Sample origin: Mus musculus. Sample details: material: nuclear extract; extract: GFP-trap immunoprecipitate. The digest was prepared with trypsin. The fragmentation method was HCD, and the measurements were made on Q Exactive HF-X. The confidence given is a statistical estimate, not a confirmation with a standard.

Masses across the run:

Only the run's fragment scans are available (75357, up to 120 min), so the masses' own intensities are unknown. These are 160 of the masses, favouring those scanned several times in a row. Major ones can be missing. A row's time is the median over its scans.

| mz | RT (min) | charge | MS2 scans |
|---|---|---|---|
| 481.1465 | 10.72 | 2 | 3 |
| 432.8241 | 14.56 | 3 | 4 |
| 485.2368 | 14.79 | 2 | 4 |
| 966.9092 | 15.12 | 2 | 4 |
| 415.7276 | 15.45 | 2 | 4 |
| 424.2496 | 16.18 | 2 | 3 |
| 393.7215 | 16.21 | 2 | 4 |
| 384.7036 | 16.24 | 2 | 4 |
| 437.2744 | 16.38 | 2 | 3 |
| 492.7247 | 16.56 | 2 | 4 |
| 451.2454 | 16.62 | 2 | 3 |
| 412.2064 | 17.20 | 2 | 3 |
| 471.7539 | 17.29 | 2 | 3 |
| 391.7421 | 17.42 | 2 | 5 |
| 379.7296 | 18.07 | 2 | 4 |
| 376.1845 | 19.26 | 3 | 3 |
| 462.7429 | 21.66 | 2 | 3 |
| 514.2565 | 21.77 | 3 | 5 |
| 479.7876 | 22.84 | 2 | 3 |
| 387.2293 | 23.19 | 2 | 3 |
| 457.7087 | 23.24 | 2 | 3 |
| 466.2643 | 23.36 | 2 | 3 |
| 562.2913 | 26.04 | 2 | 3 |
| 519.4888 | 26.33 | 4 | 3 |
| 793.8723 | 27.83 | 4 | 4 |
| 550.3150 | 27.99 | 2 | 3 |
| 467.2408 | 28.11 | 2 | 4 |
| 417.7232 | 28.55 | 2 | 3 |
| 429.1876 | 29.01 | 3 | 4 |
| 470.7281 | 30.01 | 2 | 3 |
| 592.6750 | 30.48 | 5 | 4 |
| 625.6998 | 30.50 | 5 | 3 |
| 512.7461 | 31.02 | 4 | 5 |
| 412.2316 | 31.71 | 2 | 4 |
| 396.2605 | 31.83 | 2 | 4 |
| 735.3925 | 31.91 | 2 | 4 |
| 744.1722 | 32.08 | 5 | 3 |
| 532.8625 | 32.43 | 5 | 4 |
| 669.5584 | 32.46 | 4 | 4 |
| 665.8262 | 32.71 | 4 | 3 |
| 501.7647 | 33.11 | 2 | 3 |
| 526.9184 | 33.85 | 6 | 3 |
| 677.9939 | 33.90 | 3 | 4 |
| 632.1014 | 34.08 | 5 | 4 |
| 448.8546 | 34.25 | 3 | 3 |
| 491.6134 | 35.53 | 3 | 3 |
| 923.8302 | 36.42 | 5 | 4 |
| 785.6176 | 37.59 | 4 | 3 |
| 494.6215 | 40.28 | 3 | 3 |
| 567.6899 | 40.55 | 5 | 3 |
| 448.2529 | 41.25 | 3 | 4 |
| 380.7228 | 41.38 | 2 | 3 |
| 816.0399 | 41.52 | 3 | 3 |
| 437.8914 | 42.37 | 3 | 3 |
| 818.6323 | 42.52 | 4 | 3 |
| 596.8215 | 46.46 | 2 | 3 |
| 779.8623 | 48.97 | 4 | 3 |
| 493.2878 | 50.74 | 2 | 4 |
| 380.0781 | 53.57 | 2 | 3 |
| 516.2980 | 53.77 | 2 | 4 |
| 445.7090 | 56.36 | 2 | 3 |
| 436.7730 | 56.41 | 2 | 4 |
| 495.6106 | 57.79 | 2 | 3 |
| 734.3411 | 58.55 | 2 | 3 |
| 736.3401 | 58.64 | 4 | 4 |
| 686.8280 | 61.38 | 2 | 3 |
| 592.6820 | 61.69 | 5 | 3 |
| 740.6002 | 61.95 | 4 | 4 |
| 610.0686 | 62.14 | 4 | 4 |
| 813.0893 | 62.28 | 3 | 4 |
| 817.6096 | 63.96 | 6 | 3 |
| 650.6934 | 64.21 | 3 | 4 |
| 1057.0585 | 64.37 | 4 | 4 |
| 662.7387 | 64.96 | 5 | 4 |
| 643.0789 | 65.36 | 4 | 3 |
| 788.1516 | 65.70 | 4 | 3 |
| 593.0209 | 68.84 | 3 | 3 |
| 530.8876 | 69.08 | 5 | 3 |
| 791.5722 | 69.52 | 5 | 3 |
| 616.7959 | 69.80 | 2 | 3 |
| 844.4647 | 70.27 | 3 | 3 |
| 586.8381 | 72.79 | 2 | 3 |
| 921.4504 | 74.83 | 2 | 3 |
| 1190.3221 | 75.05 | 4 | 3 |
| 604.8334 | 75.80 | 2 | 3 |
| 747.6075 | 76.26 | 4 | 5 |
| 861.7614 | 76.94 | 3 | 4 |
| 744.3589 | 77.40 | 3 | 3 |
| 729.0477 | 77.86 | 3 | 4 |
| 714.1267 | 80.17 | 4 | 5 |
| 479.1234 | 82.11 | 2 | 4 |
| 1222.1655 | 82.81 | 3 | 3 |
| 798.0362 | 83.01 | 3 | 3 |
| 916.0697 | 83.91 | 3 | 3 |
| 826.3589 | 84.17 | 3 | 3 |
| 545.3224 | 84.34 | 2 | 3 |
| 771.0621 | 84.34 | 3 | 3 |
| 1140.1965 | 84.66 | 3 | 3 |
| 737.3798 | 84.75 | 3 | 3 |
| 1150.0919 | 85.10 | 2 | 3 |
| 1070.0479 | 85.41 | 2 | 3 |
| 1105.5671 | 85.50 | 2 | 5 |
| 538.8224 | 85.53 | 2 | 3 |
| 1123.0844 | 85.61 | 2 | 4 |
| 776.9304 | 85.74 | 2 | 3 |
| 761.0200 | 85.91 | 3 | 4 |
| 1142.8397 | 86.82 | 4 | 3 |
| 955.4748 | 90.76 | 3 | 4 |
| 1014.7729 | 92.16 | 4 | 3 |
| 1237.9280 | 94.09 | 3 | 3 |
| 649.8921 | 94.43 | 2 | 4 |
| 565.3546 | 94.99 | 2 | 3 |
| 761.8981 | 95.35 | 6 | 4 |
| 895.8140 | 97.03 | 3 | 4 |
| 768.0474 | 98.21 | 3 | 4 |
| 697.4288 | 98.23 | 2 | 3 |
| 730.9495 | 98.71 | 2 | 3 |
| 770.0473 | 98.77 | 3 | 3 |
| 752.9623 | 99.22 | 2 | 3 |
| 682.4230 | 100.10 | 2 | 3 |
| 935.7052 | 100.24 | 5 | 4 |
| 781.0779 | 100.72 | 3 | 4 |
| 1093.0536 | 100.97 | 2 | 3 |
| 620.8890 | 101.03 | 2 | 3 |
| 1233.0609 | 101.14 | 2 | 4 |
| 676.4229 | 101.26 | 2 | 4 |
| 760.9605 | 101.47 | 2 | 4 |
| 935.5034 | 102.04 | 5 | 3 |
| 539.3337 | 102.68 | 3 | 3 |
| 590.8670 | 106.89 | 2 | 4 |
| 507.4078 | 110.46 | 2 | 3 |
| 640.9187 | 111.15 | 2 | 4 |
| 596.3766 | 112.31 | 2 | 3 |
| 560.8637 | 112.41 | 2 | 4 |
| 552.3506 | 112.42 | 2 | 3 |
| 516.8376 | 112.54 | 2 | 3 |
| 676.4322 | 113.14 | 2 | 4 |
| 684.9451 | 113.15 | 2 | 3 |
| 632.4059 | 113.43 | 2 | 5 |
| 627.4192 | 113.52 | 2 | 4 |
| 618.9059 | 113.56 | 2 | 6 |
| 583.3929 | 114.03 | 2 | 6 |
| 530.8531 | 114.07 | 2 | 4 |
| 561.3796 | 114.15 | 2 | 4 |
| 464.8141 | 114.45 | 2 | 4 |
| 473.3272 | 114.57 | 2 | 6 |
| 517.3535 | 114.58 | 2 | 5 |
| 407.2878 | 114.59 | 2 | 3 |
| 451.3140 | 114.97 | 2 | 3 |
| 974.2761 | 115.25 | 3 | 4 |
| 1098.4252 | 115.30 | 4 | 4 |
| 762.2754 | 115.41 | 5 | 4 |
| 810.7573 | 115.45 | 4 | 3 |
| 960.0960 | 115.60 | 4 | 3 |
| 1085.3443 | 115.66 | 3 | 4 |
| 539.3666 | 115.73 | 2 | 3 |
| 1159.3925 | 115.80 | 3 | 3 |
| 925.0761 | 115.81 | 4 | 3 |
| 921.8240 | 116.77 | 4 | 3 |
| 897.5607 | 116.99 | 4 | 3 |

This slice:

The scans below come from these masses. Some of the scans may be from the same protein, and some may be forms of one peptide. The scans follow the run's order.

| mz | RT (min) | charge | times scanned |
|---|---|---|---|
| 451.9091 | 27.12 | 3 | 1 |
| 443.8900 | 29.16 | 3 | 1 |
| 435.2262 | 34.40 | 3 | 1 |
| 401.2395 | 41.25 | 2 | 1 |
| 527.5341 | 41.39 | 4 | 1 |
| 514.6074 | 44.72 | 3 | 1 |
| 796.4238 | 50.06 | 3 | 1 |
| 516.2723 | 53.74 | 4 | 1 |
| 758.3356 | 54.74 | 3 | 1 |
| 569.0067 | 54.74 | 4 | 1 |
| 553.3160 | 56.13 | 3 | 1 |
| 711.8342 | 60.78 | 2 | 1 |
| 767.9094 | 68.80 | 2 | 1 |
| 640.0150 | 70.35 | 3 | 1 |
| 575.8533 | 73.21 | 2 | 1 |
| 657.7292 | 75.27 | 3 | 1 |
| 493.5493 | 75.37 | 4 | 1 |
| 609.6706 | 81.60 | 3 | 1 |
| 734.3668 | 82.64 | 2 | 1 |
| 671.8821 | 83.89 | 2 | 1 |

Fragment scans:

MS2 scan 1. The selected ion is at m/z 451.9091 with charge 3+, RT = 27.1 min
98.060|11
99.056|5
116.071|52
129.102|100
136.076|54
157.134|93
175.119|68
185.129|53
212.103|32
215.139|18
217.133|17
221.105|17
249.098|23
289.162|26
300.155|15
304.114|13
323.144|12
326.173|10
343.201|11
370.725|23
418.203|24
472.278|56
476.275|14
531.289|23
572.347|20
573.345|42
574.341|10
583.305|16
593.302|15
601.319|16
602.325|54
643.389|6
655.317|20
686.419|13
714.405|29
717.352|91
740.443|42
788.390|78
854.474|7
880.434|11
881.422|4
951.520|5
Peak assignments:
175.119: y(1) +R
643.389: y(6)
740.443: y(7) +P
370.725: y(7)^2+
476.275: y(9)^2+ +PN
304.114: b(3) +STD
Best hit: STDVPNPGVSKPR, probability 0.90
Source protein: Plakophilin-4 (Pkp4, Q68FH0)

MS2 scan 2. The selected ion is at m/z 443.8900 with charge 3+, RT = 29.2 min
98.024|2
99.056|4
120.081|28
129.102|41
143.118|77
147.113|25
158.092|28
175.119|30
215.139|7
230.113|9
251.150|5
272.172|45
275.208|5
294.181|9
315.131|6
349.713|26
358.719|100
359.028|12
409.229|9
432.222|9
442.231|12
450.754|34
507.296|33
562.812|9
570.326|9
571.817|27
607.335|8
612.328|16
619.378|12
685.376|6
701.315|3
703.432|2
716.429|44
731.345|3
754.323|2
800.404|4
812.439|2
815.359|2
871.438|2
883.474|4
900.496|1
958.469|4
Peak assignments:
175.119: y(1) +R
272.172: y(2) +P
409.229: y(3) +H
685.376: y(5) +YL
800.404: y(6) +D
871.438: y(7) +A
958.469: y(8) +S
230.113: b(2) +TQ
158.092: y(1)-17
Best hit: TQAASADYLHPR, probability 0.99
Source protein: Eukaryotic translation initiation factor 4E transporter (Eif4enif1, Q9EST3)

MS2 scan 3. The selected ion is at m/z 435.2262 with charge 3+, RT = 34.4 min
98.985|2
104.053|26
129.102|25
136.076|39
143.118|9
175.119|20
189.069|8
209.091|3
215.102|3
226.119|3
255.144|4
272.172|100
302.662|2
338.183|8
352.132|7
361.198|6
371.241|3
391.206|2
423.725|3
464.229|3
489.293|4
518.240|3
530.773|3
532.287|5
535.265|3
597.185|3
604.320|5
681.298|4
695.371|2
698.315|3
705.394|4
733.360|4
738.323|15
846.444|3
Peak assignments:
175.119: y(1) +R
361.198: y(2) +W
489.293: y(3) +K
604.320: y(4) +D
302.662: y(4)^2+
733.360: y(5) +E
846.444: y(6) +L
423.725: y(6)^2+
530.773: y(8)^2+ +DV
226.119: b(2)-18
Best hit: DKDVLEDKWR, probability 0.98
Source protein: Bromodomain-containing protein 7 (Brd7, O88665)

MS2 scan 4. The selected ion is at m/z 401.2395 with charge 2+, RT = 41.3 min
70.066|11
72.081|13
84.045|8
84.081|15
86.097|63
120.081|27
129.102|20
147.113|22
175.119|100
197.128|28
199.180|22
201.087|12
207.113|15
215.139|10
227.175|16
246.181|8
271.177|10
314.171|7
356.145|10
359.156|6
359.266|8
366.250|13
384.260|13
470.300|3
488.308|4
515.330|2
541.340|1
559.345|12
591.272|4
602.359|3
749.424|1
Peak assignments:
147.113: y(1) +K
246.181: y(2) +V
359.266: y(3) +L
488.308: y(4) +E
559.345: y(5) +A
314.171: b(3) +ELA
129.102: y(1)-18
470.300: y(4)-18
541.340: y(5)-18
215.139: a(2)
72.081: immonium V
84.045: immonium E-18
84.081: immonium K-17
86.097: immonium L/I
Best hit: ELAELVK, probability 0.99
Source protein: Chromatin modification-related protein MEAF6 (Meaf6, Q2VPQ9) (or a close relative)

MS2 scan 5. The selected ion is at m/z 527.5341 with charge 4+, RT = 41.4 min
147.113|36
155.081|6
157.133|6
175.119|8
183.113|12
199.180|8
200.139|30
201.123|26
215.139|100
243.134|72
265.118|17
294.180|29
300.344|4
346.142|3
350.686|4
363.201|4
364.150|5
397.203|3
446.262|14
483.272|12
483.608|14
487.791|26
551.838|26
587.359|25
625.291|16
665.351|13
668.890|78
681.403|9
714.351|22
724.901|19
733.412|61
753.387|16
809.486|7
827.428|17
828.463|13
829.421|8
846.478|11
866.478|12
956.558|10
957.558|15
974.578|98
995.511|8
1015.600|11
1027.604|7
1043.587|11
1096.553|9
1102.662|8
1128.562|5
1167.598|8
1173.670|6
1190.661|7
Peak assignments:
147.113: y(1) +K
397.203: y(3) +SY
625.291: y(5) +NN
753.387: y(6) +K
866.478: y(7) +L
995.511: y(8) +E
1096.553: y(9) +T
1167.598: y(10) +A
665.351: y(18)^3+
827.428: b(8)
733.412: b(14)-17^2+
201.123: a(2)
Best hit: LDSQRGAVIATELKNNSYK, probability 0.98
Source protein: Eukaryotic translation initiation factor 3 subunit D (Eif3d, O70194)

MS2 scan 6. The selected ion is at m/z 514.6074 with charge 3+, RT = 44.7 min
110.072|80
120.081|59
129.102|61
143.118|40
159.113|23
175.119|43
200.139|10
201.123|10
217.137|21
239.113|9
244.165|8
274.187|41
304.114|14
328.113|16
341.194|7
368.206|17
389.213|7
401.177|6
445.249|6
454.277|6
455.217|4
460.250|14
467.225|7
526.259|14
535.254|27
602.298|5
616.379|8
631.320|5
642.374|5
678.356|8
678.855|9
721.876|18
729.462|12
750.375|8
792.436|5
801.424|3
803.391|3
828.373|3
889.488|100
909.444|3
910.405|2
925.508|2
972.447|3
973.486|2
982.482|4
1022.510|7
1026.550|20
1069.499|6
Peak assignments:
175.119: y(1) +R
792.436: y(6)
889.488: y(7) +P
445.249: y(7)^2+
1026.550: y(8) +H
678.356: y(11)^2+ +DTI
721.876: y(12)^2+ +S
750.375: b(7)
159.113: a(2)
304.114: internal SDT
467.225: internal DTIH
110.072: immonium H
678.855: y(11)^2+ M+1
Best hit: VSDTIHPNNYLIR, probability 0.99
Source protein: Plakophilin-4 (Pkp4, Q68FH0)

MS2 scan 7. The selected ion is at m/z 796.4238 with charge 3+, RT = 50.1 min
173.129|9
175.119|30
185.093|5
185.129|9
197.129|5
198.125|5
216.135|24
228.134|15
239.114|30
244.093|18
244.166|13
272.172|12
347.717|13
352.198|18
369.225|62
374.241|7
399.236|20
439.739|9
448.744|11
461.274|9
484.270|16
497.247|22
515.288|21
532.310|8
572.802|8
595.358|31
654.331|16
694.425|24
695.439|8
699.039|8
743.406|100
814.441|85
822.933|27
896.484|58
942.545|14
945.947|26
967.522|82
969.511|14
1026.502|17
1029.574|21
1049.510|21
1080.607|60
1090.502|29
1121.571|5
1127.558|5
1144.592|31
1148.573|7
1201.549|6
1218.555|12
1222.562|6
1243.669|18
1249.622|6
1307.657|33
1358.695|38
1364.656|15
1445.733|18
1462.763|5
Peak assignments:
374.241: y(3) +NLK
461.274: y(4) +S
532.310: y(5) +A
743.406: y(7) +PN
814.441: y(8) +A
942.545: y(9) +K
1029.574: y(10) +S
515.288: y(10)^2+
1144.592: y(11) +D
572.802: y(11)^2+
1307.657: y(12) +Y
654.331: y(12)^2+
399.236: b(3) +RLE
595.358: b(5) +PV
694.425: b(6) +V
347.717: b(6)^2+
896.484: b(8) +SD
448.744: b(8)^2+
967.522: b(9) +A
484.270: b(9)^2+
1080.607: b(10) +I
1243.669: b(11) +Y
1358.695: b(12) +D
1445.733: b(13) +S
822.933: b(15)^2+ +KA
439.739: b(8)-18^2+
185.129: internal AI
197.129: internal PV
198.125: internal SK-18
216.135: internal SK
228.134: internal NL
Best hit: RLEPVVSDAIYDSKAPNASNLK, probability 0.99
Source protein: Nuclear factor NF-kappa-B p105 subunit (Nfkb1, P25799)

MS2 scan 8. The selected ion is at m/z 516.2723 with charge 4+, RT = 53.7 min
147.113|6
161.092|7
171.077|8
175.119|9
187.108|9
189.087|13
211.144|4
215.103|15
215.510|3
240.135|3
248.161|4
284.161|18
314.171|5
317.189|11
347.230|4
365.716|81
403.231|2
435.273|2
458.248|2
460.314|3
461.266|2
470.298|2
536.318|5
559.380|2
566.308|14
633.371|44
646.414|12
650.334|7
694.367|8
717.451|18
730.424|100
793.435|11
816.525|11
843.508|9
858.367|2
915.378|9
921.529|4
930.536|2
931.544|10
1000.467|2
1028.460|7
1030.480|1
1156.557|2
Peak assignments:
175.119: y(1) +R
566.308: y(4) +PFF
694.367: y(5) +Q
793.435: y(6) +V
921.529: y(7) +K
461.266: y(7)^2+
650.334: y(17)^3+
1028.460: b(10)
1000.467: a(10)
Best hit: LGAGERDAEEIKVQPFFR, probability 0.90
Source protein: Serine/threonine-protein kinase N3 (Pkn3, Q8K045)
Likely co-fragmented peptide: TSLPPTFIR (2+), giving b(2) 189.087, y(3) 435.273, y(4) 536.318, y(5) 633.371, y(6) 730.424, y(7) 843.508, y(8) 930.536

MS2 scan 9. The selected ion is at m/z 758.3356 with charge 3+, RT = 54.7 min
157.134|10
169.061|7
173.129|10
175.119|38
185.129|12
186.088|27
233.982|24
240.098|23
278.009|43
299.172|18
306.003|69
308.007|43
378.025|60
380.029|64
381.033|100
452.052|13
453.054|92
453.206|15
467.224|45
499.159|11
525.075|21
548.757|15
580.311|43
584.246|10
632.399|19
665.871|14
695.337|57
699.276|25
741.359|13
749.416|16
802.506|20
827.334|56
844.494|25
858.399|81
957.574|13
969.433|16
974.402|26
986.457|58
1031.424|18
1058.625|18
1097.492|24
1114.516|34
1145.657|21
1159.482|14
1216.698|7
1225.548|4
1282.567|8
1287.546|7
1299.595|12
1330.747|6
Peak assignments:
175.119: y(1) +R
467.224: y(3) +YE
580.311: y(4) +I
695.337: y(5) +D
858.399: y(6) +Y
986.457: y(7) +Q
1114.516: y(8) +Q
1299.595: y(10) +GQ
453.206: b(4)
584.246: b(5) +M
699.276: b(6) +D
827.334: b(7) +Q
974.402: b(8) +F
1031.424: b(9) +G
1159.482: b(10) +Q
1287.546: b(11) +Q
969.433: y(7)-17
1097.492: y(8)-17
548.757: y(8)-18^2+
1225.548: y(9)-17
1282.567: y(10)-17
173.129: a(2)
186.088: internal GQ
499.159: internal HDMD
Best hit: TVHDMDQFGQQQYDIYER, probability 0.99
Source protein: Plakophilin-4 (Pkp4, Q68FH0)

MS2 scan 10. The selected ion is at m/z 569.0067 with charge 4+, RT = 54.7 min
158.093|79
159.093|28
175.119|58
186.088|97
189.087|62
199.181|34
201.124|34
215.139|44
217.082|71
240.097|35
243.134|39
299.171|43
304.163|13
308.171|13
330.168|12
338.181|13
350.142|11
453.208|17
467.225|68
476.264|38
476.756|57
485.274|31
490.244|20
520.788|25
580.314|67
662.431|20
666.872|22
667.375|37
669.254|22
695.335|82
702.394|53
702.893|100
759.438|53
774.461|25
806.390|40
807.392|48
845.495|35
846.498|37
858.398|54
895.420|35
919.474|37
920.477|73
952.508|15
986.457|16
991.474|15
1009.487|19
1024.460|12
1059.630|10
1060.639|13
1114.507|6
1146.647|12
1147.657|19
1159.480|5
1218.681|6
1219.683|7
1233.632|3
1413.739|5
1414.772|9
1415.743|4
The same neutral mass as scan 9, in a different charge state and at about the same time. The peaks in common include that scan's b(10), y(1), y(3), y(4), y(5), y(6), y(7) and y(8).
Peak assignments:
175.119: y(1) +R
304.163: y(2) +E
467.225: y(3) +Y
580.314: y(4) +I
695.335: y(5) +D
858.398: y(6) +Y
986.457: y(7) +Q
1114.507: y(8) +Q
201.124: b(2) +TV
338.181: b(3) +H
453.208: b(4) +D
350.142: b(6)^2+ +MD
1159.480: b(10)
158.093: y(1)-17
Best hit: TVHDMDQFGQQQYDIYER, probability 0.90
Source protein: Plakophilin-4 (Pkp4, Q68FH0)

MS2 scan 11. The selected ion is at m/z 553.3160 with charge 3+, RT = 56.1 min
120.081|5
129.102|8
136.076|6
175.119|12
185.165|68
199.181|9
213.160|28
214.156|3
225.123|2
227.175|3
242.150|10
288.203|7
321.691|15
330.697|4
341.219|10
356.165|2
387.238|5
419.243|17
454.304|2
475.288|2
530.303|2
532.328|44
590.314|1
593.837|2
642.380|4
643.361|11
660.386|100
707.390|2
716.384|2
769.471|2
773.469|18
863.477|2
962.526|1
Peak assignments:
475.288: y(4)
590.314: y(5) +D
962.526: y(8) +MLK
716.384: y(13)^2+
227.175: b(2) +LL
129.102: y(1)-18
199.181: a(2)
Best hit: LLAAAQQMLKDSQLK, probability 0.90
Source protein: Serine/threonine-protein kinase N3 (Pkn3, Q8K045)

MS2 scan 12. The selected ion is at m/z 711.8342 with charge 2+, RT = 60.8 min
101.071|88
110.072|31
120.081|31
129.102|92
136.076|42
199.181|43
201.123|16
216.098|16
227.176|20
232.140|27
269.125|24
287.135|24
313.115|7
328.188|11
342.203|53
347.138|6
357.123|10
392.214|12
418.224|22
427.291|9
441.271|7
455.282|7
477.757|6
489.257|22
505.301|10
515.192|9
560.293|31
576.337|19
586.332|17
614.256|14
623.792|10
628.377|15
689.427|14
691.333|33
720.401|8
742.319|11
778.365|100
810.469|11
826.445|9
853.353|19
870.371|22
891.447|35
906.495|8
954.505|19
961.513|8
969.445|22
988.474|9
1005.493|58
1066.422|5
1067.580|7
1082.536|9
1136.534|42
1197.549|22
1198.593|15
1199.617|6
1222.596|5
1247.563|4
Peak assignments:
232.140: y(2) +GR
418.224: y(3) +W
489.257: y(4) +A
560.293: y(5) +A
691.333: y(6) +M
778.365: y(7) +S
891.447: y(8) +L
1005.493: y(9) +N
1136.534: y(10) +M
287.135: b(3) +ASQ
988.474: y(9)-17
1247.563: y(11)-17
623.792: y(11)-18^2+
269.125: b(3)-18
515.192: b(5)-17
347.138: internal SQM
101.071: immonium Q
Best hit: ASQMNLSMAAWGR, probability 0.99
Source protein: Serine/threonine-protein kinase N3 (Pkn3, Q8K045)

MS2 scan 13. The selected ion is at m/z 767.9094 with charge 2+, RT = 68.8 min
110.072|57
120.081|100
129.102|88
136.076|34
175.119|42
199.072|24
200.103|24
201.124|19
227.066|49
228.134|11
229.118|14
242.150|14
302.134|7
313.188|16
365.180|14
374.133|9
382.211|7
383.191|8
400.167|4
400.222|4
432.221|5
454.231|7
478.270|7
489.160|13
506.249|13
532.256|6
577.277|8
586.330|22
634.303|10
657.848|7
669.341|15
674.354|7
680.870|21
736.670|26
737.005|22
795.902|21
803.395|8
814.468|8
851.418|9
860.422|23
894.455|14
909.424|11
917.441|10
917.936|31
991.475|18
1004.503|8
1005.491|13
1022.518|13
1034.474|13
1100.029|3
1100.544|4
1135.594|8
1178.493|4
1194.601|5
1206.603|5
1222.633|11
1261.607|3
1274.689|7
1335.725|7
Peak assignments:
506.249: y(4)
634.303: y(5) +Q
894.455: y(7) +LF
1022.518: y(8) +Q
1135.594: y(9) +L
1222.633: y(10) +S
1335.725: y(11) +L
200.103: b(2) +QA
313.188: b(3) +L
400.222: b(4) +S
129.102: y(1)-18
1004.503: y(8)-18
1005.491: y(8)-17
382.211: b(4)-18
383.191: b(4)-17
120.081: immonium F
Best hit: QALSLQLFQTEEK, probability 0.99
Source protein: Zinc finger CCCH-type with G patch domain-containing protein (Zgpat, Q8VDM1)

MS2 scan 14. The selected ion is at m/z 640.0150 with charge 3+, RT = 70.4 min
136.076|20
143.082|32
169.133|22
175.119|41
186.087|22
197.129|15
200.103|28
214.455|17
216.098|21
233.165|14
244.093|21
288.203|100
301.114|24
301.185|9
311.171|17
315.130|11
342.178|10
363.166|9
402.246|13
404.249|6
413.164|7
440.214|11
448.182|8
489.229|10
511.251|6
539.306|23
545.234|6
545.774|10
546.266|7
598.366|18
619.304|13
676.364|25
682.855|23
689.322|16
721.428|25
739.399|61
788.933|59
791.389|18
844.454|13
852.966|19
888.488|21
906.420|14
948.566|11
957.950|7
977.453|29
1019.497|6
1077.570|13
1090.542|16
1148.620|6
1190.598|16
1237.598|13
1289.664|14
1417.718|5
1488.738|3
Peak assignments:
175.119: y(1) +R
288.203: y(2) +L
682.855: y(10)^2+
739.399: y(11)^2+ +L
788.933: y(12)^2+ +V
852.966: y(13)^2+ +Q
888.488: y(14)^2+ +A
143.082: b(2) +AA
342.178: b(4) +AQ
1019.497: y(7)-17
844.454: y(13)-17^2+
200.103: internal AQ
216.098: internal NT
136.076: immonium Y
Best hit: AAAQVLNTLWQYRDLR, probability 0.90
Source protein: Plakophilin-4 (Pkp4, Q68FH0)
Likely co-fragmented peptide: GQDFPVNEAFSQFLADDHHQVR (4+), giving b(2) 186.087, b(3) 301.114, y(3) 402.246, b(4) 448.182, y(4) 539.306, b(5) 545.234, y(5) 676.364, y(6) 791.389, y(7) 906.420, y(8) 977.453, y(9) 1090.542

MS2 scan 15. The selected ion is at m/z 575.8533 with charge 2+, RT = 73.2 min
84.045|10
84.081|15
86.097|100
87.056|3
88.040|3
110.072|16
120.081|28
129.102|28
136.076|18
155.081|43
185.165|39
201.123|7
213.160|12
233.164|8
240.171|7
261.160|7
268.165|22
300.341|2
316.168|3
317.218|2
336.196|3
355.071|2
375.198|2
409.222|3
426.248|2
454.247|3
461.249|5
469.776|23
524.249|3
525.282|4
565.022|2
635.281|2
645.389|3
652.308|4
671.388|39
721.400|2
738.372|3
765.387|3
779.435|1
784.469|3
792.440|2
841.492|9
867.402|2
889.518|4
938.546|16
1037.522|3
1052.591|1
Peak assignments:
461.249: y(4)
671.388: y(6) +PL
336.196: y(6)^2+
784.469: y(7) +L
841.492: y(8) +G
938.546: y(9) +P
469.776: y(9)^2+
213.160: b(2) +IV
129.102: y(1)-18
201.123: y(2)-17
185.165: a(2)
155.081: internal PG
268.165: internal PGL
454.247: internal PLGW
525.282: internal PLGWA
84.081: immonium K-17
86.097: immonium L/I
Best hit: IVPGLPLGWAK, probability 0.99
Source protein: Ubiquitin carboxyl-terminal hydrolase 8 (Usp8, Q80U87)

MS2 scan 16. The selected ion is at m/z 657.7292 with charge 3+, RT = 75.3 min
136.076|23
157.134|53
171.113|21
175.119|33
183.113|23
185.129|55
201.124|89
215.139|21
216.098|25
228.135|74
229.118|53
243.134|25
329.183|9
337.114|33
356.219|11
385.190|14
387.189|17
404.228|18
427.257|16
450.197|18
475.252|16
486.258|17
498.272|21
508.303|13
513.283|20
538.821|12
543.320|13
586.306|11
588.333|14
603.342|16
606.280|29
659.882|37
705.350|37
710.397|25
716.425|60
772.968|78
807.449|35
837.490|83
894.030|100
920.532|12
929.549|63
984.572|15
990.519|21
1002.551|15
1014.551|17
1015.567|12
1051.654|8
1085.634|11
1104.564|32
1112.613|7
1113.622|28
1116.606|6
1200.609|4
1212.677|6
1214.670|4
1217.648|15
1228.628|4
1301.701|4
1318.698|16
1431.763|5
Peak assignments:
175.119: y(1) +R
710.397: y(6)
807.449: y(7) +P
404.228: y(7)^2+
920.532: y(8) +L
538.821: y(9)^2+ +R
603.342: y(10)^2+ +E
659.882: y(11)^2+ +L
716.425: y(12)^2+ +L
772.968: y(13)^2+ +L
837.490: y(14)^2+ +E
894.030: y(15)^2+ +L
929.549: y(16)^2+ +A
185.129: b(2) +LA
427.257: b(4) +LE
1051.654: b(9)
157.134: a(2)
183.113: internal SL-18
201.124: internal SL
215.139: internal LE-28
243.134: internal LE
356.219: internal LEL
Best hit: LALELLLERLPPTHSLR, probability 0.99
Source protein: Serine/threonine-protein kinase N3 (Pkn3, Q8K045)
Likely co-fragmented peptide: LNVSQLTINTAIVYMHR (3+), giving b(2) 228.135, y(4) 606.280, y(5) 705.350, y(8) 990.519, y(9) 1104.564, y(10) 1217.648, y(11) 1318.698

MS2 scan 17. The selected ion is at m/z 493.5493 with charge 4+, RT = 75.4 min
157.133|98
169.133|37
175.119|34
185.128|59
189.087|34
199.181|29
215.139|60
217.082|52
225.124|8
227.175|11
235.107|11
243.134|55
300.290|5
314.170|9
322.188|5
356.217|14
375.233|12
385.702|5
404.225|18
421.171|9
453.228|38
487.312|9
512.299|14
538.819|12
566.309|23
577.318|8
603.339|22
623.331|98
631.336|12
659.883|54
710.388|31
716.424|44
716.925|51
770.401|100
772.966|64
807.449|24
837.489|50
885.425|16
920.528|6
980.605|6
The same neutral mass as scan 16, in a different charge state and at about the same time. Shared peaks include that scan's y(7)^2+, y(8), y(9)^2+, y(10)^2+, y(11)^2+, y(12)^2+, y(13)^2+ and y(14)^2+.
Peak assignments:
175.119: y(1) +R
375.233: y(3) +SL
512.299: y(4) +H
710.388: y(6) +PT
807.449: y(7) +P
404.225: y(7)^2+
920.528: y(8) +L
538.819: y(9)^2+ +R
603.339: y(10)^2+ +E
659.883: y(11)^2+ +L
716.424: y(12)^2+ +L
772.966: y(13)^2+ +L
837.489: y(14)^2+ +E
185.128: b(2) +LA
157.133: a(2)
199.181: internal LL-28
215.139: internal LE-28
225.124: internal LE-18
227.175: internal LL
243.134: internal LE
314.170: internal ALE
356.217: internal LEL
716.925: y(12)^2+ M+1
Best hit: LALELLLERLPPTHSLR, probability 0.99
Source protein: Serine/threonine-protein kinase N3 (Pkn3, Q8K045)

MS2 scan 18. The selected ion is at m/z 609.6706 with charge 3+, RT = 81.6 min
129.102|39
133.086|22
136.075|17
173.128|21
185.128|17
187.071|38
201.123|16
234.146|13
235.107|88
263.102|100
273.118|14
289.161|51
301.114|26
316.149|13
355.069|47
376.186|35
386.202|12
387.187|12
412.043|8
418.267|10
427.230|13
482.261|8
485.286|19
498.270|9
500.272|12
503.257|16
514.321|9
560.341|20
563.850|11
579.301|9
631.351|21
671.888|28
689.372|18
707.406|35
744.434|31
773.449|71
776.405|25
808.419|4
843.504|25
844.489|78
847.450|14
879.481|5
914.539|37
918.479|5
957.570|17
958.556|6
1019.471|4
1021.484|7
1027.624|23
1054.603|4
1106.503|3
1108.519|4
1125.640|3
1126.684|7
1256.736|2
Peak assignments:
289.161: y(2) +NR
503.257: y(4) +VD
631.351: y(5) +K
744.434: y(6) +L
843.504: y(7) +V
914.539: y(8) +A
1027.624: y(9) +L
514.321: y(9)^2+
1126.684: y(10) +V
563.850: y(10)^2+
671.888: y(12)^2+ +SE
707.406: y(13)^2+ +A
301.114: b(4)
273.118: a(4)
316.149: internal SEV
387.187: internal ASEV
Best hit: GGGELASEVLAVLKVDNR, probability 0.99
Source protein: Serine/threonine-protein kinase N3 (Pkn3, Q8K045)

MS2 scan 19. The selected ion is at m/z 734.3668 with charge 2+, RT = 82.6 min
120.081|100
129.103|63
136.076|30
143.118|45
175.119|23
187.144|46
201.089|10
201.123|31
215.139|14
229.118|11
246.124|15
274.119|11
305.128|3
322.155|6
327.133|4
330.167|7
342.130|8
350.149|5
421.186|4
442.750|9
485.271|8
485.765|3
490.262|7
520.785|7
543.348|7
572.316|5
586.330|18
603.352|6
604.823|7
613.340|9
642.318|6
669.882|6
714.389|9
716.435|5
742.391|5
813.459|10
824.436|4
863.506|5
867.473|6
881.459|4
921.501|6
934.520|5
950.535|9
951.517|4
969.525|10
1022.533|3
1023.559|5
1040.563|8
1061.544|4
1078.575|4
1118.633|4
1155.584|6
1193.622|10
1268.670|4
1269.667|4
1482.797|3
Peak assignments:
175.119: y(1) +R
490.262: y(4) +SLD
603.352: y(5) +I
716.435: y(6) +I
863.506: y(7) +F
950.535: y(8) +S
1078.575: y(9) +Q
1193.622: y(10) +D
274.119: b(2) +SW
586.330: y(5)-17
246.124: a(2)
120.081: immonium F
Best hit: SWDQSFIISLDR as its M+1 isotope, probability 0.99
Source protein: Serine/threonine-protein kinase N3 (Pkn3, Q8K045)

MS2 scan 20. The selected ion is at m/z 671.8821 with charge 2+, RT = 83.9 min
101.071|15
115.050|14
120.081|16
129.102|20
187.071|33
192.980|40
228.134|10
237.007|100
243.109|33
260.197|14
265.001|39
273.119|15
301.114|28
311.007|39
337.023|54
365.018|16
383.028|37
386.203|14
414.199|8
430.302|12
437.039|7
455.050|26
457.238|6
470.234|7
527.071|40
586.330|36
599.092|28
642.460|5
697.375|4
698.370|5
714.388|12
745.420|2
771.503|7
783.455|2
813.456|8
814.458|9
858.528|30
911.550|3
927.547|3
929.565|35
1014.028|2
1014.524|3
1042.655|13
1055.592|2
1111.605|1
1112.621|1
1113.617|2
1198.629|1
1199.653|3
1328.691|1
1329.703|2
Against scan 18, this peptide measures about 484.24 Da lighter. Recurring here: that scan's b(4). Moved by the same mass: that scan's y(6) to 260.197 (y(2) here), y(8) to 430.302 (y(4) here).
Peak assignments:
260.197: y(2) +LK
430.302: y(4) +AV
642.460: y(6) +VL
771.503: y(7) +E
858.528: y(8) +S
929.565: y(9) +A
1042.655: y(10) +L
115.050: b(2) +GG
301.114: b(4) +GE
414.199: b(5) +L
129.102: y(1)-18
911.550: y(9)-18
273.119: a(4)
386.203: a(5)
Best hit: GGGELASEVLAVLK, probability 0.99
Source protein: Serine/threonine-protein kinase N3 (Pkn3, Q8K045)

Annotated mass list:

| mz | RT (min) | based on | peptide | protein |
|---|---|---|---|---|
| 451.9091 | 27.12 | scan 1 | STDVPNPGVSKPR | Pkp4 |
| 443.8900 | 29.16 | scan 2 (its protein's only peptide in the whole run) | TQAASADYLHPR | Eif4enif1 (rests on one peptide) |
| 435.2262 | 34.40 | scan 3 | DKDVLEDKWR | Brd7 |
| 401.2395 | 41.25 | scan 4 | ELAELVK | Meaf6 (or a close relative) |
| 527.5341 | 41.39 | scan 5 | LDSQRGAVIATELKNNSYK | Eif3d |
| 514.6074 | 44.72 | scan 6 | VSDTIHPNNYLIR | Pkp4 |
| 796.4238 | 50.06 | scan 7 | RLEPVVSDAIYDSKAPNASNLK | Nfkb1 |
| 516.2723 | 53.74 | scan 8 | LGAGERDAEEIKVQPFFR | Pkn3 |
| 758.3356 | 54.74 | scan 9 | TVHDMDQFGQQQYDIYER | Pkp4 |
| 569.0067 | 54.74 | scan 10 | TVHDMDQFGQQQYDIYER | Pkp4 |
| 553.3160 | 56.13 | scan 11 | LLAAAQQMLKDSQLK | Pkn3 |
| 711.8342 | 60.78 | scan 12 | ASQMNLSMAAWGR | Pkn3 |
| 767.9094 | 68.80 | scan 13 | QALSLQLFQTEEK | Zgpat |
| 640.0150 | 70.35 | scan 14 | AAAQVLNTLWQYRDLR | Pkp4 |
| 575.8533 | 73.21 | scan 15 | IVPGLPLGWAK | Usp8 |
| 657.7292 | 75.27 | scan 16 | LALELLLERLPPTHSLR | Pkn3 |
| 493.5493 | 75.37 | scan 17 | LALELLLERLPPTHSLR | Pkn3 |
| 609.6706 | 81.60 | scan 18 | GGGELASEVLAVLKVDNR | Pkn3 |
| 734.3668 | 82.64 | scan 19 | SWDQSFIISLDR as its M+1 isotope | Pkn3 |
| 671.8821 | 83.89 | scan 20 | GGGELASEVLAVLK | Pkn3 |

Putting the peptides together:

- Scans 1, 6, 9, 10 and 14: 4 peptides of Plakophilin-4 (Pkp4, Q68FH0). These scans cover residues 92-117, 356-373 and 982-997 of its 1190 residues.
- Scans 8, 11, 12, 16, 17, 18, 19 and 20: 7 peptides of Serine/threonine-protein kinase N3 (Pkn3, Q8K045). These scans cover residues 134-148, 227-243, 315-332, 346-357, 437-449 and 791-808 of its 878 residues.